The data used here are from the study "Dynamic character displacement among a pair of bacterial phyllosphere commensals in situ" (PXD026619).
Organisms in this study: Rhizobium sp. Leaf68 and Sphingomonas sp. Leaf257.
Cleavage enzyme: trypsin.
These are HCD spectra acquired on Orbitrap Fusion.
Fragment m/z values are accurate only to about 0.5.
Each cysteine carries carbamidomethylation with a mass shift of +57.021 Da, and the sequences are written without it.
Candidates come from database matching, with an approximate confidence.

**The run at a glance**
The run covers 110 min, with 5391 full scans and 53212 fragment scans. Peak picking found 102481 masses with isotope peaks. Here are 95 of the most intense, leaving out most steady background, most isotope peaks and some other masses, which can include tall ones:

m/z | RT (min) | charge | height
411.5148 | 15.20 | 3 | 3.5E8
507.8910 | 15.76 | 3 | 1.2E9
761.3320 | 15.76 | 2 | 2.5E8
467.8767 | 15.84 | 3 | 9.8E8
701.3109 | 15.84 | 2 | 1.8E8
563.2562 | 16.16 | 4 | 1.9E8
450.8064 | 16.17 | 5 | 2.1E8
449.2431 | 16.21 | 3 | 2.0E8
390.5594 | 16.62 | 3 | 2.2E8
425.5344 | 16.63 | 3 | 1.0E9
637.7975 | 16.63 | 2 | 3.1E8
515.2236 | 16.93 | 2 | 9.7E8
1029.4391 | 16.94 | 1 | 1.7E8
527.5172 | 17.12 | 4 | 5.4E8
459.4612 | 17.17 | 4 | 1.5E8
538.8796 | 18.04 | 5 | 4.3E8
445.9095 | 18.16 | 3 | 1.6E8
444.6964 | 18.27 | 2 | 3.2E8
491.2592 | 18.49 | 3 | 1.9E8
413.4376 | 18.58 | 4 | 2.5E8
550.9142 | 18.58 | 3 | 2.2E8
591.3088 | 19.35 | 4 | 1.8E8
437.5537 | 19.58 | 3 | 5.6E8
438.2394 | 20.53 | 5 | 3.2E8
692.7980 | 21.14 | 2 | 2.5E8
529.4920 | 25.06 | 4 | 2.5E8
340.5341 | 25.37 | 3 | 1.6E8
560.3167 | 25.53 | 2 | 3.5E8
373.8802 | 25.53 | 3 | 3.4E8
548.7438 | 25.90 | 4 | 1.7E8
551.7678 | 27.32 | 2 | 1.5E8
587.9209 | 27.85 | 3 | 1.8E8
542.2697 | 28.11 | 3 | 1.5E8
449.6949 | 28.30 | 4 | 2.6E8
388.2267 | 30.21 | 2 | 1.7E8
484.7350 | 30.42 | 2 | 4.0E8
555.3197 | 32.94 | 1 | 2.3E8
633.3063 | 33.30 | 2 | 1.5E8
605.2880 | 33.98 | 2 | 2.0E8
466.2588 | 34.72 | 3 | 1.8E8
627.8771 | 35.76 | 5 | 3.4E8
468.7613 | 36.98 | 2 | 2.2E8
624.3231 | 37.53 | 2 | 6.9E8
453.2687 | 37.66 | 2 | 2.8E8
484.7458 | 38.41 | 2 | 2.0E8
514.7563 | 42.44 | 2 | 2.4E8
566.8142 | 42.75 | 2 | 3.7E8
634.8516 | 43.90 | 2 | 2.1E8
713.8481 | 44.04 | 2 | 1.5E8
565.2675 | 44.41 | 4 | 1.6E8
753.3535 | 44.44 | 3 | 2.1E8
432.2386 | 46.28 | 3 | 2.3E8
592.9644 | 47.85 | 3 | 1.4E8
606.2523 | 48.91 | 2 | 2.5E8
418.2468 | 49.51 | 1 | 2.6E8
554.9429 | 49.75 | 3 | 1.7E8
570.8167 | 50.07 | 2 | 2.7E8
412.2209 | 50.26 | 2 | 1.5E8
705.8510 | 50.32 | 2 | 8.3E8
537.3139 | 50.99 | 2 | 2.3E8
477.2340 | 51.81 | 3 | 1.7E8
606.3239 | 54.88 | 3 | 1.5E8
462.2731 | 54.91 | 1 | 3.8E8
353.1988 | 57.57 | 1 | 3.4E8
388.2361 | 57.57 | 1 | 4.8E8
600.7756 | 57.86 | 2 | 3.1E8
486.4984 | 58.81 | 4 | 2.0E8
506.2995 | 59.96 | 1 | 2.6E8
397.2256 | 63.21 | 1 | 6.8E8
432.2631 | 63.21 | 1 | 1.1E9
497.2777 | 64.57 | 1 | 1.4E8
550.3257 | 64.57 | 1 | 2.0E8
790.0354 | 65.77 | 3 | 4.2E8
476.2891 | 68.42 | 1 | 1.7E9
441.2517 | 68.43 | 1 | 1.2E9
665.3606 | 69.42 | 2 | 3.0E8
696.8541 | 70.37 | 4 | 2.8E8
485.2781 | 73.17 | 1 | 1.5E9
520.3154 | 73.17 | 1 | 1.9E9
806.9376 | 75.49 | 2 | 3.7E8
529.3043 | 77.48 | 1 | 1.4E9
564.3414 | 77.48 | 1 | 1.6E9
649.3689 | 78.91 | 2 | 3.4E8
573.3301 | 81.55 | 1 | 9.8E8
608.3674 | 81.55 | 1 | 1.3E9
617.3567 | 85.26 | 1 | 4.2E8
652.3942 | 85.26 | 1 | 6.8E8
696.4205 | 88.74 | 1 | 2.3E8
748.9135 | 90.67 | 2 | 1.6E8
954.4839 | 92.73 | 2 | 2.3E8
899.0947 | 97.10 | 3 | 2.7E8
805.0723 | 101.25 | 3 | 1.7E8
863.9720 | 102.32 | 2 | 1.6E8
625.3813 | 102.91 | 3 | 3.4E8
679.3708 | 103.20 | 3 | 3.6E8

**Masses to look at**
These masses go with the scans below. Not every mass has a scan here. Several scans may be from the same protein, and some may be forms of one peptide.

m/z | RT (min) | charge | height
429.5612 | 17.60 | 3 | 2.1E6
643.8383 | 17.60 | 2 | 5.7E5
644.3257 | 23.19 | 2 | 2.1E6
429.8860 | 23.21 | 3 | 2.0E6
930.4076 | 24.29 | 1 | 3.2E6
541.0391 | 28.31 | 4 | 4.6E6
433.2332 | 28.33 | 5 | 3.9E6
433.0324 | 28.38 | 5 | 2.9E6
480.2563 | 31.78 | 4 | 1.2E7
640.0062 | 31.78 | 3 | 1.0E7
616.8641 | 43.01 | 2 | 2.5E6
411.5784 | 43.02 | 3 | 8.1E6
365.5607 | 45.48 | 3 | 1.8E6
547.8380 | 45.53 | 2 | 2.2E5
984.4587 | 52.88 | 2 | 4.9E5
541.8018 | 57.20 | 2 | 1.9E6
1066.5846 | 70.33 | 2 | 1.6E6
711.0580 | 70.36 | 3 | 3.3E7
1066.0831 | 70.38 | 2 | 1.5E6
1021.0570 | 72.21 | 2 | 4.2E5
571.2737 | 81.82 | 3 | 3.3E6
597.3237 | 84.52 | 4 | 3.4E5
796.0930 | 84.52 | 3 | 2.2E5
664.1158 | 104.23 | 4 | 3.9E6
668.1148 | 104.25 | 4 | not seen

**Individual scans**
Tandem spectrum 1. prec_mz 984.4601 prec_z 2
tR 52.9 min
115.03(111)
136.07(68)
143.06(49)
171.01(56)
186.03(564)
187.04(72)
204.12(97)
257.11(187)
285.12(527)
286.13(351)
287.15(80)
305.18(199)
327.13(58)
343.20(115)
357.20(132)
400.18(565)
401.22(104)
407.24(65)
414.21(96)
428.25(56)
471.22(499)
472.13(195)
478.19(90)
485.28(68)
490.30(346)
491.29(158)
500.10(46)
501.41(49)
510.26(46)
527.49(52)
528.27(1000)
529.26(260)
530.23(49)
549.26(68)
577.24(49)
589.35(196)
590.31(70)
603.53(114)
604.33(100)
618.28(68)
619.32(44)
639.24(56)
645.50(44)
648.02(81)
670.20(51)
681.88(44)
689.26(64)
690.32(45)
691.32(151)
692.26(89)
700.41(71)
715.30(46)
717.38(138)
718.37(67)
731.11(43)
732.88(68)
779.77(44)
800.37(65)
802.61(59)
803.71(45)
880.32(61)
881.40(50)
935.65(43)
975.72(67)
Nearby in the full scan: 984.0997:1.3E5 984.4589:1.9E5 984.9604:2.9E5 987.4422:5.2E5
Call: (carb)-AAVDAGYAPNDYQVGQTGK (confidence 90%)
Source protein: Electron transfer flavoprotein subunit alpha/FixB family protein (N4G62_05470, A0ABU5LNG8, Sphingomonas sanguinis)
Peaks accounted for: 528.27 -> b6+ | 400.18 -> b4+ | 186.03 -> b2+ | 285.12 -> b3+ | 471.22 -> b5+ | 490.30 -> y5+ | 529.26 -> b6+ 13C | 305.18 -> y3+ | 589.35 -> y6+ | 472.13 -> b5+ 13C | 257.11 -> a3+ | 691.32 -> b7+ | 717.38 -> y7+ | 115.03 -> b1+ | 401.22 -> b4+ 13C | 204.12 -> y2+ | 692.26 -> b7+ 13C | 700.41 -> y7-NH3+ | 590.31 -> y6+ 13C | 136.07 -> Y immonium | 718.37 -> y7+ 13C | 880.32 -> y8+ | 510.26 -> b6-H2O+

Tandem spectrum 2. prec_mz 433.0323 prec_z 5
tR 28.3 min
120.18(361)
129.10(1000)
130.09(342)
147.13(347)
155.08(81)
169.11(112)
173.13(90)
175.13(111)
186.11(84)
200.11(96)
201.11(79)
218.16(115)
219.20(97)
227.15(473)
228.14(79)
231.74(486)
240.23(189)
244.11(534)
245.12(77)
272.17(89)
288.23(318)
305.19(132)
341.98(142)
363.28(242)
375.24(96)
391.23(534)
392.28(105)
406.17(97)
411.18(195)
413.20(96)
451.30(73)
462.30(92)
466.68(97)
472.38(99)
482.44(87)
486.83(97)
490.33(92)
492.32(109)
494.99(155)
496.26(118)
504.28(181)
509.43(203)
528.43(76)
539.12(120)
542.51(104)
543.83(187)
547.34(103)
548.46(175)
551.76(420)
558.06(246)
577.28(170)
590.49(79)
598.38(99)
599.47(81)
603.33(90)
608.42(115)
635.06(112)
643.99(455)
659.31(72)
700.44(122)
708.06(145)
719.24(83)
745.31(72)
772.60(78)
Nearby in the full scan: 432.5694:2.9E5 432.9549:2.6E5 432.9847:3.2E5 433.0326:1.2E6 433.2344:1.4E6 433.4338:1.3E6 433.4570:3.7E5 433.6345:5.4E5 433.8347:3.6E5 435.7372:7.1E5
Call: SRFVGAEKAENARPELTSAK (confidence 99%)
Source protein: Electron transfer flavoprotein subunit alpha/FixB family protein (N4G62_05470, A0ABU5LNG8, Sphingomonas sanguinis)
Peaks accounted for: 129.10 -> y1-H2O+ | 391.23 -> b3+ | 244.11 -> b2+ | 227.15 -> b2-NH3+ | 643.99 -> y12++ | 120.18 -> F immonium | 147.13 -> y1+ | 363.28 -> a3+ or y10+++ | 543.83 -> y10++ | 708.06 -> y13++ | 305.19 -> y3+ | 218.16 -> y2+ | 608.42 -> y11++ | 392.28 -> b3+ 13C | 547.34 -> b5+ | 406.17 -> y4+ | 200.11 -> y2-H2O+ | 490.33 -> b4+ | 590.49 -> a6+ | 772.60 -> y14++ | 451.30 -> y8++ | 745.31 -> y7+

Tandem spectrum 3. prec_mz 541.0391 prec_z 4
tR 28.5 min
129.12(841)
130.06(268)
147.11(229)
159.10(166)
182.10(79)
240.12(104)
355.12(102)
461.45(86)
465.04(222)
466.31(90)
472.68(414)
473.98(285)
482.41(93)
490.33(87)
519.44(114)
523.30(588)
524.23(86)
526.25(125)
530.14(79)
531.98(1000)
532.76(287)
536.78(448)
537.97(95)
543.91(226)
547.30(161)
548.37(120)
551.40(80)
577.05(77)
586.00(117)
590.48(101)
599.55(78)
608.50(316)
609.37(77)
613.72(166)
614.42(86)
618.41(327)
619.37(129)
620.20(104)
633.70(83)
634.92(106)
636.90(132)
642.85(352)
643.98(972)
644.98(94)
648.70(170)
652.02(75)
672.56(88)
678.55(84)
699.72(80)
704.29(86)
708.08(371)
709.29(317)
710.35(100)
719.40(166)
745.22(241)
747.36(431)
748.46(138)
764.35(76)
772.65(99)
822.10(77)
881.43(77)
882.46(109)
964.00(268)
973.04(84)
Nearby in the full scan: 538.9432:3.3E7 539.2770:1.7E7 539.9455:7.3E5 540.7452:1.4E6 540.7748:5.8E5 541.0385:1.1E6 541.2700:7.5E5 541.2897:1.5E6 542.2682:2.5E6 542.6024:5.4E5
Same neutral mass as scan 2, in a different charge state and at about the same time. Recurring here: that scan's b4+, b5+, y1+, y10++, y11++, y12++, y13++ and y14++.
Call: SRFVGAEKAENARPELTSAK (confidence 99%)
Source protein: Electron transfer flavoprotein subunit alpha/FixB family protein (N4G62_05470, A0ABU5LNG8, Sphingomonas sanguinis)
Peaks accounted for: 643.98 -> y12++ | 129.12 -> y1-H2O+ | 536.78 -> p-H2O++++ | 747.36 -> b7+ | 708.08 -> y13++ | 618.41 -> b6+ | 608.50 -> y11++ | 473.98 -> b9++ | 147.11 -> y1+ | 543.91 -> y10++ | 719.40 -> a7+ | 547.30 -> b5+ | 748.46 -> b7+ 13C | 619.37 -> b6+ 13C | 519.44 -> y5+ | 772.65 -> y14++ | 490.33 -> b4+ | 599.55 -> y11-H2O++ | 822.10 -> b15++

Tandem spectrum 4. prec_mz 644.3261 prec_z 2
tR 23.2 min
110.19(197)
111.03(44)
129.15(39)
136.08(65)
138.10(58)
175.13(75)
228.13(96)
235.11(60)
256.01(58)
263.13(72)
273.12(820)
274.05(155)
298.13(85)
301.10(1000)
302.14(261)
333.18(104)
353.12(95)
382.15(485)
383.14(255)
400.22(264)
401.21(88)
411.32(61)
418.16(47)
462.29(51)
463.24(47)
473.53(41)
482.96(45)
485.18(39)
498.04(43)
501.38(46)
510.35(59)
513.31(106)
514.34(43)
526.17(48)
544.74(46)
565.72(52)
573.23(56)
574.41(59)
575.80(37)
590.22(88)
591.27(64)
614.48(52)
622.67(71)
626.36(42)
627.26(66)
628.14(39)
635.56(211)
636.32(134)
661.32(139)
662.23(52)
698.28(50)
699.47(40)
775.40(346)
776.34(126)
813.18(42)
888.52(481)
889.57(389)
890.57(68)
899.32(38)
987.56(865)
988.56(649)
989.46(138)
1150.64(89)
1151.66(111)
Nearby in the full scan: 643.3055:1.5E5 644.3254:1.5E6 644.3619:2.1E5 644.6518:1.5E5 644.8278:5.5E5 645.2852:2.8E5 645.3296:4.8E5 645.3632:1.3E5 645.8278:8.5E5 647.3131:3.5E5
Call: HYVLNAQETGR (confidence 99%)
Source protein: Beta-glucosidase (NS258_12095, A0A147J7C3, Sphingomonas sanguinis)
Peaks accounted for: 301.10 -> b2+ | 987.56 -> y9+ | 273.12 -> a2+ | 988.56 -> y9+ 13C | 382.15 -> b3-H2O+ | 888.52 -> y8+ | 775.40 -> y7+ | 400.22 -> b3+ | 635.56 -> p-H2O++ | 661.32 -> y6+ | 776.34 -> y7+ 13C | 513.31 -> b4+ | 333.18 -> y3+ | 1150.64 -> y10+ | 401.21 -> b3+ 13C | 590.22 -> y5+ | 175.13 -> y1+ | 627.26 -> b5+ | 136.08 -> Y immonium | 573.23 -> y5-NH3+ | 662.23 -> y6+ 13C | 462.29 -> y4+ | 698.28 -> b6+ | 514.34 -> b4+ 13C | 575.80 -> y10++

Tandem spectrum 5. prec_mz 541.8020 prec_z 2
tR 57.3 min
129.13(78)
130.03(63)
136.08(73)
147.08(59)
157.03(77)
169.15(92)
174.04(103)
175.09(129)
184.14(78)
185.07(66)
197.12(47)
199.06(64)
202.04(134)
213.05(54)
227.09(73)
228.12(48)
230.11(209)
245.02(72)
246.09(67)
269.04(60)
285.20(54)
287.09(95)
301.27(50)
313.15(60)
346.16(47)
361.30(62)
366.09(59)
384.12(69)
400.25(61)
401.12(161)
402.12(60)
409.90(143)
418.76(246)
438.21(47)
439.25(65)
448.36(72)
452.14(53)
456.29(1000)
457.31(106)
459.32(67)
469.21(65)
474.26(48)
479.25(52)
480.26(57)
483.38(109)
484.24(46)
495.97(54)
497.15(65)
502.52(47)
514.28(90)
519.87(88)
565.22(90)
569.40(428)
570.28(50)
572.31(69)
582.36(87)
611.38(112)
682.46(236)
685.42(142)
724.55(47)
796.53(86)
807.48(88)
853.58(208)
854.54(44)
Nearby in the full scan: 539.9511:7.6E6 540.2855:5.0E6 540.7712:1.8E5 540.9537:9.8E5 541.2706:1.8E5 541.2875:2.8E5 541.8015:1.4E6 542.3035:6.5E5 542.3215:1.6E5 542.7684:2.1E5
Call: NDGNLLPIAR (confidence 99%)
Source protein: Beta-glucosidase (NS258_12095, A0A147J7C3, Sphingomonas sanguinis)
Peaks accounted for: 456.29 -> y4+ | 569.40 -> y5+ | 682.46 -> y6+ | 230.11 -> b2+ | 853.58 -> y8+ | 401.12 -> b4+ | 202.04 -> a2+ | 175.09 -> y1+ | 457.31 -> y4+ 13C | 287.09 -> b3+ | 514.28 -> b5+ | 796.53 -> y7+ | 384.12 -> b4-NH3+ | 439.25 -> y4-NH3+ | 497.15 -> b5-NH3+ | 269.04 -> b3-H2O+ | 402.12 -> b4+ 13C | 285.20 -> y5++ | 213.05 -> b2-NH3+ | 570.28 -> y5+ 13C | 854.54 -> y8+ 13C

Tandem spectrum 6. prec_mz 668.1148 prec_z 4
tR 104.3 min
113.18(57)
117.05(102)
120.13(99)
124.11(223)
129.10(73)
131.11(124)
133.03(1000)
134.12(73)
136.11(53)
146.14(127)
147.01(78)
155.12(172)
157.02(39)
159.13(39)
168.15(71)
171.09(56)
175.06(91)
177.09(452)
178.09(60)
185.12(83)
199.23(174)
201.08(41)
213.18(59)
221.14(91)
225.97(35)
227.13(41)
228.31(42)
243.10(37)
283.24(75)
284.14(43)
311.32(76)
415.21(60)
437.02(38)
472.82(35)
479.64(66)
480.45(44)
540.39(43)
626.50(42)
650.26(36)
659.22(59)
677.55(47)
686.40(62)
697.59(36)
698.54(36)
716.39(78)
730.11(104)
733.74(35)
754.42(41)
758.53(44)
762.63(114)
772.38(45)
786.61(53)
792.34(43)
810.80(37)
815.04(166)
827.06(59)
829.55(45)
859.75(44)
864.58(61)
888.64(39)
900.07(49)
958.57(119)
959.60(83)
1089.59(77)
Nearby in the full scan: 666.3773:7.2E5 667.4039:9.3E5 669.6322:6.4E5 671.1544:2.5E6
Call: IVAPEVYVAVGISGAIQHLAGM(ox)KDSK (confidence 98%)
Source protein: Electron transfer flavoprotein subunit alpha/FixB family protein (N4G62_05470, A0ABU5LNG8, Sphingomonas sanguinis)
Peaks accounted for: 815.04 -> y16++ | 730.11 -> y14++ | 175.06 -> y3++ | 185.12 -> a2+ | 129.10 -> y1-H2O+ | 686.40 -> y13++ | 864.58 -> y17++ | 213.18 -> b2+ | 786.61 -> y15++ | 136.11 -> Y immonium | 900.07 -> y18++ | 772.38 -> b7+ | 754.42 -> b7-H2O+

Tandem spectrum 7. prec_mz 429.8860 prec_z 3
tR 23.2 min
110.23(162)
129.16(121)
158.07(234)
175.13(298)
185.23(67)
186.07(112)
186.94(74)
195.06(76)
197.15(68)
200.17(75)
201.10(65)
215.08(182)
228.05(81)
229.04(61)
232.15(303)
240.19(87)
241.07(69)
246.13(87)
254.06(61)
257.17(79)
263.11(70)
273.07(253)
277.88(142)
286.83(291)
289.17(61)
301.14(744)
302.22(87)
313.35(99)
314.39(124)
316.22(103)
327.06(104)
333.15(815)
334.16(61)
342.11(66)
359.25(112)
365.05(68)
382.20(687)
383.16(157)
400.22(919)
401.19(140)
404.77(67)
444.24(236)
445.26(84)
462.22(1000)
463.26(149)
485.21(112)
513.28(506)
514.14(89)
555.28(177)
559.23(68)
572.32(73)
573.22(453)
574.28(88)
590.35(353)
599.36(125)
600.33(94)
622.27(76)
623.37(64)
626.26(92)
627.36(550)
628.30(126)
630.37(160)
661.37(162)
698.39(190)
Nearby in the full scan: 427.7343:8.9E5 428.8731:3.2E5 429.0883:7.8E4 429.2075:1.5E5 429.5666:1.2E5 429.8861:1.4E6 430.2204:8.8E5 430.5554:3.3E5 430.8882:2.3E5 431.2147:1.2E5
The same neutral mass as scan 4, at another charge and at about the same time. Recurring here: scan 4's b4+, b5+, b6+, y1+, y3+, y4+, y5+ and y6+.
Call: HYVLNAQETGR (confidence 99%)
Source protein: Beta-glucosidase (NS258_12095, A0A147J7C3, Sphingomonas sanguinis)
Peaks accounted for: 462.22 -> y4+ | 400.22 -> b3+ | 333.15 -> y3+ | 301.14 -> b2+ | 382.20 -> b3-H2O+ | 627.36 -> b5+ | 513.28 -> b4+ | 590.35 -> y5+ | 232.15 -> y2+ | 175.13 -> y1+ | 273.07 -> a2+ | 444.24 -> y4-H2O+ | 158.07 -> y1-NH3+ | 698.39 -> b6+ | 215.08 -> y2-NH3+ | 661.37 -> y6+ | 383.16 -> b3-H2O+ 13C | 463.26 -> y4+ 13C | 401.19 -> b3+ 13C | 628.30 -> b5+ 13C | 314.39 -> b5++ | 316.22 -> y3-NH3+ | 514.14 -> b4+ 13C | 257.17 -> b4++ | 572.32 -> y5-H2O+ | 404.77 -> b7-H2O++

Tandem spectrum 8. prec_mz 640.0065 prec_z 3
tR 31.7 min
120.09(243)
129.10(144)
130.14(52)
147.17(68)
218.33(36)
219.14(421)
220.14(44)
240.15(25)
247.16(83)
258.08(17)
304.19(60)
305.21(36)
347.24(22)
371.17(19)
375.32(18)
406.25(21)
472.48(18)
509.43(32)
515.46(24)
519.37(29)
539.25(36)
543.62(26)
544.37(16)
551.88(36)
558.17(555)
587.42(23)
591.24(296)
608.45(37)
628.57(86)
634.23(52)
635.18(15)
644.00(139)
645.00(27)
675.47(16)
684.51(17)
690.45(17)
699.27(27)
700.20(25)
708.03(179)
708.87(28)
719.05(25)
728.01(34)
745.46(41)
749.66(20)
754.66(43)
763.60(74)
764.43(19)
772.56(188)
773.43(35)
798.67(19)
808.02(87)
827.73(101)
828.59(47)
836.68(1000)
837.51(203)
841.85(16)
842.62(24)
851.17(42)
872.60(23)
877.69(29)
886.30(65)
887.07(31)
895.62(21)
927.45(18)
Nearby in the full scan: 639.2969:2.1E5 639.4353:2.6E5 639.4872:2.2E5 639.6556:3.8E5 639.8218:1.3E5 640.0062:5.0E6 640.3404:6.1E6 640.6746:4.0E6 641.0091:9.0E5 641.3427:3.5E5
Compared with scan 2, this peptide measures about 243.13 Da lighter. Recurring here: scan 2's y1+, y2+, y4+, y7+, y11++, y12++, y13++ and y14++. Shifted by that mass: scan 2's b4+ to 247.16 (b2+ here), b5+ to 304.19 (b3+ here).
Call: FVGAEKAENARPELTSAK (confidence 99%)
Source protein: Electron transfer flavoprotein subunit alpha/FixB family protein (N4G62_05470, A0ABU5LNG8, Sphingomonas sanguinis)
Peaks accounted for: 836.68 -> y16++ | 558.17 -> y16+++ | 219.14 -> a2+ | 591.24 -> y17+++ | 120.09 -> F immonium | 772.56 -> y14++ | 708.03 -> y13++ | 129.10 -> y1-H2O+ | 644.00 -> y12++ | 827.73 -> y16-H2O++ | 247.16 -> b2+ | 147.17 -> y1+ | 304.19 -> b3+ | 851.17 -> b16++ | 745.46 -> y7+ | 608.45 -> y11++ | 218.33 -> y2+ | 519.37 -> y5+ | 587.42 -> b11++ | 406.25 -> y4+

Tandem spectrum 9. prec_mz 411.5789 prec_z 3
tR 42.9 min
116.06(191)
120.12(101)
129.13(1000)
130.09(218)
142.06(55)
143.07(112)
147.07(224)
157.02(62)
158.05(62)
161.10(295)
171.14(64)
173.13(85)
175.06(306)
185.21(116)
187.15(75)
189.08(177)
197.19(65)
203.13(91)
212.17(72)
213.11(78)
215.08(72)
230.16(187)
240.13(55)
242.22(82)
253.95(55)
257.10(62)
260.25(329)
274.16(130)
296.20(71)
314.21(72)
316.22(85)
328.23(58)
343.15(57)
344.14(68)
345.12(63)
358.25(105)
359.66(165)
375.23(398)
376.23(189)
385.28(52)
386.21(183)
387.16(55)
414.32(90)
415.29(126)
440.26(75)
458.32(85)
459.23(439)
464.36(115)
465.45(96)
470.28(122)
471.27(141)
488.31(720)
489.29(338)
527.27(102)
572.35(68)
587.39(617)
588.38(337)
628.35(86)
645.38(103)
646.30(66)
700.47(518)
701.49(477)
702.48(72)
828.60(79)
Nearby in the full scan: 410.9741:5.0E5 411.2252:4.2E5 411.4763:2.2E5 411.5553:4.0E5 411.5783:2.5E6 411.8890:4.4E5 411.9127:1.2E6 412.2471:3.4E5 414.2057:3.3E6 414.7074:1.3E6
Call: TSDTKLVLTVR (confidence 99%)
Source protein: Electron transfer flavoprotein subunit alpha/FixB family protein (N4G62_05470, A0ABU5LNG8, Sphingomonas sanguinis)
Peaks accounted for: 488.31 -> y4+ | 587.39 -> y5+ | 700.47 -> y6+ | 375.23 -> y3+ | 175.06 -> y1+ | 161.10 -> a2+ | 189.08 -> b2+ | 471.27 -> y4-NH3+ or b9-H2O++ | 274.16 -> y2+ | 470.28 -> y4-H2O+ | 358.25 -> y3-NH3+ | 628.35 -> b6-H2O+ | 828.60 -> y7+ | 171.14 -> b2-H2O+ | 157.02 -> y1-H2O+ | 257.10 -> y2-NH3+

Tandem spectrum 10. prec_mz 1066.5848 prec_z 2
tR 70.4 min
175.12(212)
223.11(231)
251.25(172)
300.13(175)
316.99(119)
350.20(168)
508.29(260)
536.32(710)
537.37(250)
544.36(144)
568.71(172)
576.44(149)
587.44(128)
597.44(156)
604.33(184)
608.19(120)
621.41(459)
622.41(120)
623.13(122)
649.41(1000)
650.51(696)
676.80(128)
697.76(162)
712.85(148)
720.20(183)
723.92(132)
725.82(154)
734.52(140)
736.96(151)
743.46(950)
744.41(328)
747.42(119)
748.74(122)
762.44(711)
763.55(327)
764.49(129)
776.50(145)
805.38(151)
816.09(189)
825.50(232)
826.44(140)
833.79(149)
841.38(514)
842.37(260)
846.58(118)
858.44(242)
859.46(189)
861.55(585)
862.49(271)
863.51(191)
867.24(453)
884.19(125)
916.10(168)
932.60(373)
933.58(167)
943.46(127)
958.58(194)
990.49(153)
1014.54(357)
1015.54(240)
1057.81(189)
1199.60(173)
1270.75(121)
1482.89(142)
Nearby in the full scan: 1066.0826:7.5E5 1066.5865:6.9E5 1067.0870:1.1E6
Call: LGEVHLIVAGQGVDGVAQAAAR at M+1 (confidence 99%)
Source protein: a variant or close relative of Electron transfer flavoprotein subunit alpha/FixB family protein (N4G62_05470, A0ABU5LNG8, Sphingomonas sanguinis)
Peaks accounted for: 649.41 -> b6+ | 743.46 -> y8+ | 762.44 -> b7+ | 536.32 -> b5+ | 861.55 -> b8+ | 621.41 -> a6+ | 867.24 -> y18++ | 932.60 -> b9+ | 1014.54 -> y11+ | 744.41 -> y8+ 13C | 763.55 -> b7+ 13C | 862.49 -> b8+ 13C | 508.29 -> a5+ | 537.37 -> b5+ 13C | 858.44 -> y9+ | 1015.54 -> y11+ 13C | 175.12 -> y1+ | 300.13 -> b3+ | 1199.60 -> y13+ | 933.58 -> b9+ 13C | 1482.89 -> y16+ | 734.52 -> a7+ | 587.44 -> y6+ | 1270.75 -> y14+

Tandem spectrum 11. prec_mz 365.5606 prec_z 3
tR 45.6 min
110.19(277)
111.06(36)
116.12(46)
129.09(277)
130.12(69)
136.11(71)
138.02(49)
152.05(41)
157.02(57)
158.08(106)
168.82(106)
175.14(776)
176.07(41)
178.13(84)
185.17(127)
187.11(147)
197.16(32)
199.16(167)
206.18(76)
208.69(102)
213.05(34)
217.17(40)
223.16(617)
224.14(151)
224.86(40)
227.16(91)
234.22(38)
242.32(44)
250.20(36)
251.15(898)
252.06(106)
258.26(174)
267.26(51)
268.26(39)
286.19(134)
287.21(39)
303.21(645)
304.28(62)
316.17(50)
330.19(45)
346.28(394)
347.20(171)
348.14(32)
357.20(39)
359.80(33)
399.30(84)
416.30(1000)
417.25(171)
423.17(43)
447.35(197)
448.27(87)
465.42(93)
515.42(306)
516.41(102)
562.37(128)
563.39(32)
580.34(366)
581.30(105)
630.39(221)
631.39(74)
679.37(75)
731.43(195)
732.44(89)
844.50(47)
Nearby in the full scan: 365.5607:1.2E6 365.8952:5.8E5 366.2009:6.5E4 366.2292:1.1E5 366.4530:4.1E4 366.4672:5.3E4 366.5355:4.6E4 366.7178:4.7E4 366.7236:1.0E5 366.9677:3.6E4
Call: HLLTDVLKR (confidence 99%)
Source protein: Beta-glucosidase (NS258_12095, A0A147J7C3, Sphingomonas sanguinis)
Peaks accounted for: 416.30 -> y3+ | 251.15 -> b2+ | 175.14 -> y1+ | 303.21 -> y2+ | 223.16 -> a2+ | 346.28 -> b3-H2O+ | 580.34 -> b5+ | 515.42 -> y4+ | 630.39 -> y5+ | 731.43 -> y6+ | 258.26 -> y4++ | 417.25 -> y3+ 13C | 286.19 -> y2-NH3+ | 158.08 -> y1-NH3+ | 581.30 -> b5+ 13C | 208.69 -> y3++ | 516.41 -> y4+ 13C | 465.42 -> b4+ | 732.44 -> y6+ 13C | 399.30 -> y3-NH3+ | 679.37 -> b6+ | 631.39 -> y5+ 13C | 844.50 -> y7+

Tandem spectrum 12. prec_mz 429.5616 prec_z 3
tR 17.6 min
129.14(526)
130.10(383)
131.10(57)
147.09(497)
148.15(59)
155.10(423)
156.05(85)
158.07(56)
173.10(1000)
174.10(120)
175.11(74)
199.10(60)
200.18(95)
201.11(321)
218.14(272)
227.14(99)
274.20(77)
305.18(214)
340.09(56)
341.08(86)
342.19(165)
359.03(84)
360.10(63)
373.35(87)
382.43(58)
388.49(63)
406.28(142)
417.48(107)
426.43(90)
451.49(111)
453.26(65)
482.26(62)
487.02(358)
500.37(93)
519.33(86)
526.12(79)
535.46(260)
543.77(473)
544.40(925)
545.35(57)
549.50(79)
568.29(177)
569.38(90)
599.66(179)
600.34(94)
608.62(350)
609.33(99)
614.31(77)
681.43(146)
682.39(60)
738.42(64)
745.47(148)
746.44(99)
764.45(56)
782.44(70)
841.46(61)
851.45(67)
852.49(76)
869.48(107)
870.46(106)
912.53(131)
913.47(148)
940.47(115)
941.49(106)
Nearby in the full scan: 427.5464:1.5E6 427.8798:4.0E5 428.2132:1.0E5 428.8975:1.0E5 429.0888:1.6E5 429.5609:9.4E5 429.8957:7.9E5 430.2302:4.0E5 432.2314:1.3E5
Relative to scan 8, this peptide measures about 631.33 Da lighter. The peaks in common include scan 8's y1+, y2+, y4+, y5+, y7+ and y11++. Moved by the same mass, divided by the ion's charge: scan 8's b16++ to 535.46 (b10++ here).
Call: AENARPELTSAK (confidence 99%)
Source protein: Electron transfer flavoprotein subunit alpha/FixB family protein (N4G62_05470, A0ABU5LNG8, Sphingomonas sanguinis)
Peaks accounted for: 173.10 -> a2+ | 129.14 -> y1-H2O+ | 147.09 -> y1+ | 543.77 -> y10++ | 487.02 -> y9++ | 608.62 -> y11++ | 201.11 -> b2+ | 218.14 -> y2+ | 535.46 -> b10++ | 305.18 -> y3+ | 745.47 -> y7+ | 406.28 -> y4+ | 451.49 -> y8++ | 200.18 -> y2-H2O+ | 373.35 -> y7++ | 519.33 -> y5+

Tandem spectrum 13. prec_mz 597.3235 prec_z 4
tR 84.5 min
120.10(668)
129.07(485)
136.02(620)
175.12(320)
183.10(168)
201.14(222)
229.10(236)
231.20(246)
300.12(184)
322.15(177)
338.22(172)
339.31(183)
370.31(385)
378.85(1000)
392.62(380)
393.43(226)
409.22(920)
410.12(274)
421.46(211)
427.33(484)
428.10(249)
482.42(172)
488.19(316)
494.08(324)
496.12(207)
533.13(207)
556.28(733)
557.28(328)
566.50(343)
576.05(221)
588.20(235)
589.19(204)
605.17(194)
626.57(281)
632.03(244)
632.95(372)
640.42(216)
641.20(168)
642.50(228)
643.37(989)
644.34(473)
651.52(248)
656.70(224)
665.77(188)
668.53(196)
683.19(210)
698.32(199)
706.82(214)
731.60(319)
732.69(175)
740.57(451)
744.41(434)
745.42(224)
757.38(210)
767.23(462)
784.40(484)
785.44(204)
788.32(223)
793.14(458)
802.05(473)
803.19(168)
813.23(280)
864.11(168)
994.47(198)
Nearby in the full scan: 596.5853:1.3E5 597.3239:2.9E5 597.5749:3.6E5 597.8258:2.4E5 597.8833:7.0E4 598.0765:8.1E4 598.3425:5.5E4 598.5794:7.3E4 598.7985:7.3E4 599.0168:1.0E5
Call: KGLKPLFPFGHGLSYTSFAYR (confidence 99%)
Source protein: Beta-glucosidase (NS258_12095, A0A147J7C3, Sphingomonas sanguinis)
Peaks accounted for: 643.37 -> y5+ | 409.22 -> y3+ | 556.28 -> y4+ | 120.10 -> F immonium | 136.02 -> Y immonium | 784.40 -> b7+ | 427.33 -> b4+ | 644.34 -> y5+ 13C | 802.05 -> y14++ | 740.57 -> b14++ | 744.41 -> y6+ | 557.28 -> y4+ 13C | 494.08 -> b14+++ | 175.12 -> y1+ | 731.60 -> b14-H2O++ | 410.12 -> y3+ 13C | 651.52 -> y11++ | 642.50 -> y11-H2O++ | 745.42 -> y6+ 13C | 640.42 -> b12++ | 785.44 -> b7+ 13C | 994.47 -> y8+ | 322.15 -> y5++ | 338.22 -> y2+

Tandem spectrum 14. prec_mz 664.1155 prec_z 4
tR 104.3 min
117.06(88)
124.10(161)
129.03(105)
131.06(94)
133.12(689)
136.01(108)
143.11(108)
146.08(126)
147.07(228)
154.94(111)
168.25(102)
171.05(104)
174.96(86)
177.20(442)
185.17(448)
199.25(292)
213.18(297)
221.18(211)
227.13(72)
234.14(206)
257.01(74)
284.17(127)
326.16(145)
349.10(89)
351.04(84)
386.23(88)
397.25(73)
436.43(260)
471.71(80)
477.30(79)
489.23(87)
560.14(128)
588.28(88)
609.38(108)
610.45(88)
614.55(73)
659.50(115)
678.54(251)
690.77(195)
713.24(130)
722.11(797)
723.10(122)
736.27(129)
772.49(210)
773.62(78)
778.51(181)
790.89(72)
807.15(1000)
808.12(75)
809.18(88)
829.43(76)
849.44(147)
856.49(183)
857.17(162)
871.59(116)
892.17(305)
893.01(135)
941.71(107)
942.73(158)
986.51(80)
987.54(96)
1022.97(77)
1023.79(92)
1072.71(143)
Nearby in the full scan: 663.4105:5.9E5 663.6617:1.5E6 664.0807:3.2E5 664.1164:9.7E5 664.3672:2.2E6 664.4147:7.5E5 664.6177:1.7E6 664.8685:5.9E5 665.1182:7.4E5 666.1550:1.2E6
Compared with scan 6, this peptide measures about 16.00 Da lighter. Shared peaks include scan 6's b2+ and b7+. Shifted by that mass, divided by the ion's charge: scan 6's y14++ to 722.11, y15++ to 778.51, y16++ to 807.15, y17++ to 856.49, y18++ to 892.17.
Call: IVAPEVYVAVGISGAIQHLAGMKDSK (confidence 99%)
Source protein: Electron transfer flavoprotein subunit alpha/FixB family protein (N4G62_05470, A0ABU5LNG8, Sphingomonas sanguinis)
Peaks accounted for: 807.15 -> y16++ | 722.11 -> y14++ | 185.17 -> a2+ | 892.17 -> y18++ | 213.18 -> b2+ | 678.54 -> y13++ or b14++ | 147.07 -> y1+ | 772.49 -> b7+ | 234.14 -> y2+ | 856.49 -> y17++ | 778.51 -> y15++ | 849.44 -> y8+ | 1072.71 -> y21++ | 736.27 -> y7+ | 284.17 -> b3+ | 871.59 -> b8+ | 609.38 -> b6+ | 136.01 -> Y immonium | 941.71 -> y19++ | 1023.79 -> b21++ | 349.10 -> y3+ | 986.51 -> y9+ | 477.30 -> y4+ | 773.62 -> b7+ 13C | 1022.97 -> y20++ | 614.55 -> y11++ | 790.89 -> y23+++

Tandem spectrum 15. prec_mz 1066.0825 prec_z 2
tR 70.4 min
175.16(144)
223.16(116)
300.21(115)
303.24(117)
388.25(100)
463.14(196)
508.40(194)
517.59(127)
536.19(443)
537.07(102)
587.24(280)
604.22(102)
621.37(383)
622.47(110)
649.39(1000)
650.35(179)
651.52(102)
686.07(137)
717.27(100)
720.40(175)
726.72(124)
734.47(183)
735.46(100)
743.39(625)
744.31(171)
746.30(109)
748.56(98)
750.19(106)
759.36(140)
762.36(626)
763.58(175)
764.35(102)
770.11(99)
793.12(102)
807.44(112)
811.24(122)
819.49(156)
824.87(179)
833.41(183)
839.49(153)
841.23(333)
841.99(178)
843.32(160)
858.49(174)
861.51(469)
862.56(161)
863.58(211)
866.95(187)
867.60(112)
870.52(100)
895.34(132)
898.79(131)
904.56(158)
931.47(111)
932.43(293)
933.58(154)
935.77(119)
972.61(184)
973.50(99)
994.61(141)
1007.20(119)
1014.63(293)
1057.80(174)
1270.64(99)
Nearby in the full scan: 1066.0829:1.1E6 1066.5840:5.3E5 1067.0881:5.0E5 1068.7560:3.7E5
Call: LGEVHLIVAGQGVDGVAQAAAR (confidence 99%)
Source protein: a variant or close relative of Electron transfer flavoprotein subunit alpha/FixB family protein (N4G62_05470, A0ABU5LNG8, Sphingomonas sanguinis)
Peaks accounted for: 649.39 -> b6+ | 762.36 -> b7+ | 743.39 -> y8+ | 861.51 -> b8+ | 536.19 -> b5+ | 621.37 -> a6+ | 932.43 -> b9+ | 1014.63 -> y11+ | 587.24 -> y6+ | 866.95 -> y18++ | 833.41 -> a8+ | 734.47 -> a7+ | 650.35 -> b6+ 13C | 858.49 -> y9+ | 744.31 -> y8+ 13C | 862.56 -> b8+ 13C | 904.56 -> a9+ | 933.58 -> b9+ 13C | 175.16 -> y1+ | 300.21 -> b3+ | 537.07 -> b5+ 13C | 388.25 -> y4+ | 1270.64 -> y14+

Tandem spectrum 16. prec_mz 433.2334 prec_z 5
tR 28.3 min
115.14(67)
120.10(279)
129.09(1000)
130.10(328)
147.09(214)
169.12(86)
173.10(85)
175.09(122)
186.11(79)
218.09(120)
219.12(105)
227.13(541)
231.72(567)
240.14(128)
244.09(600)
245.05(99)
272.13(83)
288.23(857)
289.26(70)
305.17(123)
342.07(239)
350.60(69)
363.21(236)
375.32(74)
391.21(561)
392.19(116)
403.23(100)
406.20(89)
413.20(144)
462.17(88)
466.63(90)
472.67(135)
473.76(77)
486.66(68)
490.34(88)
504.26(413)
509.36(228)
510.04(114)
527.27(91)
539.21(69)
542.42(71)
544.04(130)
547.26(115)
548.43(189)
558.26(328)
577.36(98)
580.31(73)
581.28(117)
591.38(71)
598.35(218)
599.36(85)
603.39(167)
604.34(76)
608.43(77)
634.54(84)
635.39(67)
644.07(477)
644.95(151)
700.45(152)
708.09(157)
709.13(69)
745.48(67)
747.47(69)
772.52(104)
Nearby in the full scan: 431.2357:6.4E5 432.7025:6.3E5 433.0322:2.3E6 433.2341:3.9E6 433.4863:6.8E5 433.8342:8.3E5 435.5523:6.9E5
Call: SRFVGAEKAENARPELTSAK at M+1 (confidence 99%)
Source protein: Electron transfer flavoprotein subunit alpha/FixB family protein (N4G62_05470, A0ABU5LNG8, Sphingomonas sanguinis)
Peaks accounted for: 129.09 -> y1-H2O+ | 244.09 -> b2+ | 391.21 -> b3+ | 227.13 -> b2-NH3+ | 644.07 -> y12++ | 558.26 -> y16+++ | 120.10 -> F immonium | 363.21 -> a3+ or y10+++ | 147.09 -> y1+ | 708.09 -> y13++ | 544.04 -> y10++ | 305.17 -> y3+ | 218.09 -> y2+ | 392.19 -> b3+ 13C | 547.26 -> b5+ | 772.52 -> y14++ | 406.20 -> y4+ | 490.34 -> b4+ | 608.43 -> y11++ | 747.47 -> b7+ | 539.21 -> y15+++ | 486.66 -> y9++ | 745.48 -> y7+

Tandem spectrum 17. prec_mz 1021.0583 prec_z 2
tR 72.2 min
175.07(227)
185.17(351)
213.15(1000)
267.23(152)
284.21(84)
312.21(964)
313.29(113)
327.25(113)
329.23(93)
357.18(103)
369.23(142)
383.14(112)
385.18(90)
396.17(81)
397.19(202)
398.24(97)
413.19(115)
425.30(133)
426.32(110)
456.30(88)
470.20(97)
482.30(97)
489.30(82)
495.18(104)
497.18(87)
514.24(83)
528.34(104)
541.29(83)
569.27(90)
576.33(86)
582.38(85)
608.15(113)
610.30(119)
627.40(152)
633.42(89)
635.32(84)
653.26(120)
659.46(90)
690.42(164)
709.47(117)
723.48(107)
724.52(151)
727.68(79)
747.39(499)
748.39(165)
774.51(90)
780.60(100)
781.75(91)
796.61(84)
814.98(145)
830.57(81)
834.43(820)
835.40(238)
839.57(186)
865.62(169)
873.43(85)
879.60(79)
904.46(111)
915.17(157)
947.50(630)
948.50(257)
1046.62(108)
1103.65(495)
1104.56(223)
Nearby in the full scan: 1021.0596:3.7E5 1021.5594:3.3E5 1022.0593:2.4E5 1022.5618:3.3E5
Call: IVVIGGNADVGVLSGGGSSQVR (confidence 99%)
Source protein: Beta-glucosidase (NS258_12095, A0A147J7C3, Sphingomonas sanguinis)
Peaks accounted for: 213.15 -> b2+ | 312.21 -> b3+ | 834.43 -> y9+ | 947.50 -> y10+ | 747.39 -> y8+ | 1103.65 -> y12+ | 185.17 -> a2+ | 948.50 -> y10+ 13C | 835.40 -> y9+ 13C | 175.07 -> y1+ | 1104.56 -> y12+ 13C | 839.57 -> b9+ | 865.62 -> y19++ | 748.39 -> y8+ 13C | 690.42 -> y7+ | 915.17 -> y20++ | 724.52 -> b8+ | 425.30 -> b4+ | 1046.62 -> y11+ | 780.60 -> y17++ | 482.30 -> b5+ | 659.46 -> y14++ | 633.42 -> y6+ | 576.33 -> y5+ | 284.21 -> a3+ | 635.32 -> b7-H2O+ | 489.30 -> y4+

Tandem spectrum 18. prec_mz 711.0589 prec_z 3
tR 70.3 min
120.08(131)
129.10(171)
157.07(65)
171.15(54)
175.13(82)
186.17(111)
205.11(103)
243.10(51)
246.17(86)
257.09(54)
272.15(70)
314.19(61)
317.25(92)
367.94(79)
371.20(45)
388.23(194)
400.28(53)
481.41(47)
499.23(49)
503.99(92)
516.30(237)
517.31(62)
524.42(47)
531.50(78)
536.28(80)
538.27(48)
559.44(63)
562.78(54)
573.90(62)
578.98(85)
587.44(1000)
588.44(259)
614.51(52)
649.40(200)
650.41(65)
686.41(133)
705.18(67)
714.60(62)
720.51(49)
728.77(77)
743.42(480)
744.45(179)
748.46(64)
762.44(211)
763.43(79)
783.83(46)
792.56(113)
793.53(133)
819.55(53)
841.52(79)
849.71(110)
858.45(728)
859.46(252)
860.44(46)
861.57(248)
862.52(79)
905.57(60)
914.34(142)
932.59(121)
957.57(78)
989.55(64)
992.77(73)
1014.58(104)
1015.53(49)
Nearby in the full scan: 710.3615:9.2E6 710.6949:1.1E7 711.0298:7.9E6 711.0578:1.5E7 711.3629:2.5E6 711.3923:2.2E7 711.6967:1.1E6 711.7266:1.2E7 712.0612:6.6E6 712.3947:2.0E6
Same neutral mass as scan 15, in a different charge state and at about the same time. The peaks in common include that scan's b8+, b9+, y1+, y4+, y6+, y8+, y9+ and y11+.
Call: LGEVHLIVAGQGVDGVAQAAAR (confidence 99%)
Source protein: a variant or close relative of Electron transfer flavoprotein subunit alpha/FixB family protein (N4G62_05470, A0ABU5LNG8, Sphingomonas sanguinis)
Peaks accounted for: 587.44 -> y6+ | 858.45 -> y9+ | 743.42 -> y8+ | 588.44 -> y6+ 13C | 859.46 -> y9+ 13C | 861.57 -> b8+ | 516.30 -> y5+ | 762.44 -> b7+ | 649.40 -> b6+ | 388.23 -> y4+ | 686.41 -> y7+ | 932.59 -> b9+ | 1014.58 -> y11+ | 317.25 -> y3+ | 246.17 -> y2+ | 578.98 -> b12-H2O++ | 175.13 -> y1+ | 536.28 -> b5+ | 862.52 -> b8+ 13C | 763.43 -> b7+ 13C | 841.52 -> y9-NH3+ | 957.57 -> y10+ | 272.15 -> a3+ | 650.41 -> b6+ 13C | 989.55 -> b10+ | 559.44 -> b11++ | 517.31 -> y5+ 13C | 171.15 -> b2+ | 1015.53 -> y11+ 13C

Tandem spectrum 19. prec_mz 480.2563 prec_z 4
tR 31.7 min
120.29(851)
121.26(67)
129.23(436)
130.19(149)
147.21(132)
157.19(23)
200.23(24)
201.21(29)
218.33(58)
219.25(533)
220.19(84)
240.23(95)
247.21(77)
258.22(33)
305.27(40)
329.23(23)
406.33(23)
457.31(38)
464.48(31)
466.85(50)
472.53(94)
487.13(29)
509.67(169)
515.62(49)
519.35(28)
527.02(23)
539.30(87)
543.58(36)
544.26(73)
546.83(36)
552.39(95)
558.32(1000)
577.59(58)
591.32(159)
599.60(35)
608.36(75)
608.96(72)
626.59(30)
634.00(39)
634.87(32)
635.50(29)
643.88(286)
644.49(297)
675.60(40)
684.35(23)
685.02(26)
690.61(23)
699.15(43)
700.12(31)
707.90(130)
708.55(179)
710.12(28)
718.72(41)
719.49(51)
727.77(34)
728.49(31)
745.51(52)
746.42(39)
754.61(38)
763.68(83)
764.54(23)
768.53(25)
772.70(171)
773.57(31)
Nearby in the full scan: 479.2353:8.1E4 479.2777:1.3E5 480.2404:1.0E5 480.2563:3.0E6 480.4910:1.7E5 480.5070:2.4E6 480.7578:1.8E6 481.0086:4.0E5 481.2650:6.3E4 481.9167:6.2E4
Same neutral mass as scan 8, at another charge and at about the same time. Recurring here: scan 8's y4+, y5+, y7+, y11++, y12++, y13++, y14++ and y16+++.
Call: FVGAEKAENARPELTSAK (confidence 99%)
Source protein: Electron transfer flavoprotein subunit alpha/FixB family protein (N4G62_05470, A0ABU5LNG8, Sphingomonas sanguinis)
Peaks accounted for: 558.32 -> y16+++ | 120.29 -> F immonium | 219.25 -> a2+ | 129.23 -> y1-H2O+ | 643.88 -> y12++ | 772.70 -> y14++ | 591.32 -> y17+++ or b17+++ | 147.21 -> y1+ | 707.90 -> y13++ | 472.53 -> y13+++ | 763.68 -> y14-H2O++ | 247.21 -> b2+ | 608.36 -> y11++ | 745.51 -> y7+ | 305.27 -> y3+ | 519.35 -> y5+ | 406.33 -> y4+

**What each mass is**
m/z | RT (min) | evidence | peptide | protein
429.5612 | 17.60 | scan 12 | AENARPELTSAK | Electron transfer flavoprotein subunit alpha/FixB family protein (A0ABU5LNG8)
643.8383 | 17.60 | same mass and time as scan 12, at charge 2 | AENARPELTSAK | Electron transfer flavoprotein subunit alpha/FixB family protein (A0ABU5LNG8)
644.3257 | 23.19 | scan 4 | HYVLNAQETGR | Beta-glucosidase (A0A147J7C3)
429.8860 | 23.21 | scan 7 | HYVLNAQETGR | Beta-glucosidase (A0A147J7C3)
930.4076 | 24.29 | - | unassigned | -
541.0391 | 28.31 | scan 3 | SRFVGAEKAENARPELTSAK | Electron transfer flavoprotein subunit alpha/FixB family protein (A0ABU5LNG8)
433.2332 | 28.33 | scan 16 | SRFVGAEKAENARPELTSAK at M+1 | Electron transfer flavoprotein subunit alpha/FixB family protein (A0ABU5LNG8)
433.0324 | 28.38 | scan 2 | SRFVGAEKAENARPELTSAK | Electron transfer flavoprotein subunit alpha/FixB family protein (A0ABU5LNG8)
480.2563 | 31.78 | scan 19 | FVGAEKAENARPELTSAK | Electron transfer flavoprotein subunit alpha/FixB family protein (A0ABU5LNG8)
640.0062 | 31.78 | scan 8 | FVGAEKAENARPELTSAK | Electron transfer flavoprotein subunit alpha/FixB family protein (A0ABU5LNG8)
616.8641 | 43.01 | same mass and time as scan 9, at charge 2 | TSDTKLVLTVR | Electron transfer flavoprotein subunit alpha/FixB family protein (A0ABU5LNG8)
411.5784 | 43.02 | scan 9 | TSDTKLVLTVR | Electron transfer flavoprotein subunit alpha/FixB family protein (A0ABU5LNG8)
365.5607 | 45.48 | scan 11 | HLLTDVLKR | Beta-glucosidase (A0A147J7C3)
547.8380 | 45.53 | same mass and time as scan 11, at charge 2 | HLLTDVLKR | Beta-glucosidase (A0A147J7C3)
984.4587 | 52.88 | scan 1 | (carb)-AAVDAGYAPNDYQVGQTGK | Electron transfer flavoprotein subunit alpha/FixB family protein (A0ABU5LNG8)
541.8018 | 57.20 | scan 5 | NDGNLLPIAR | Beta-glucosidase (A0A147J7C3)
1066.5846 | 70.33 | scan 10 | LGEVHLIVAGQGVDGVAQAAAR at M+1 | a variant or close relative of Electron transfer flavoprotein subunit alpha/FixB family protein (A0ABU5LNG8)
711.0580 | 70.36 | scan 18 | LGEVHLIVAGQGVDGVAQAAAR | a variant or close relative of Electron transfer flavoprotein subunit alpha/FixB family protein (A0ABU5LNG8)
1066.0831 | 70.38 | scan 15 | LGEVHLIVAGQGVDGVAQAAAR | a variant or close relative of Electron transfer flavoprotein subunit alpha/FixB family protein (A0ABU5LNG8)
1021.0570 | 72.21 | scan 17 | IVVIGGNADVGVLSGGGSSQVR | Beta-glucosidase (A0A147J7C3)
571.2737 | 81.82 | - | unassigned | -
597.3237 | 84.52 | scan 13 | KGLKPLFPFGHGLSYTSFAYR | Beta-glucosidase (A0A147J7C3)
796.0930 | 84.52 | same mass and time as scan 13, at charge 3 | KGLKPLFPFGHGLSYTSFAYR | Beta-glucosidase (A0A147J7C3)
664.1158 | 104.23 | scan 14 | IVAPEVYVAVGISGAIQHLAGMKDSK | Electron transfer flavoprotein subunit alpha/FixB family protein (A0ABU5LNG8)
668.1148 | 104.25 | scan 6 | IVAPEVYVAVGISGAIQHLAGM(ox)KDSK | Electron transfer flavoprotein subunit alpha/FixB family protein (A0ABU5LNG8)

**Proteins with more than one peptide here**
- Scans 1, 2, 3, 6, 8, 9, 10, 12, 14, 15, 16, 18 and 19: 7 peptides of Electron transfer flavoprotein subunit alpha/FixB family protein (N4G62_05470, A0ABU5LNG8, Sphingomonas sanguinis) or of its close relatives.
- Scans 4, 5, 7, 11, 13 and 17: 5 peptides of Beta-glucosidase (NS258_12095, A0A147J7C3, Sphingomonas sanguinis). These scans cover residues 198-208, 257-265, 373-382, 387-408 and 619-639 of its 750 residues.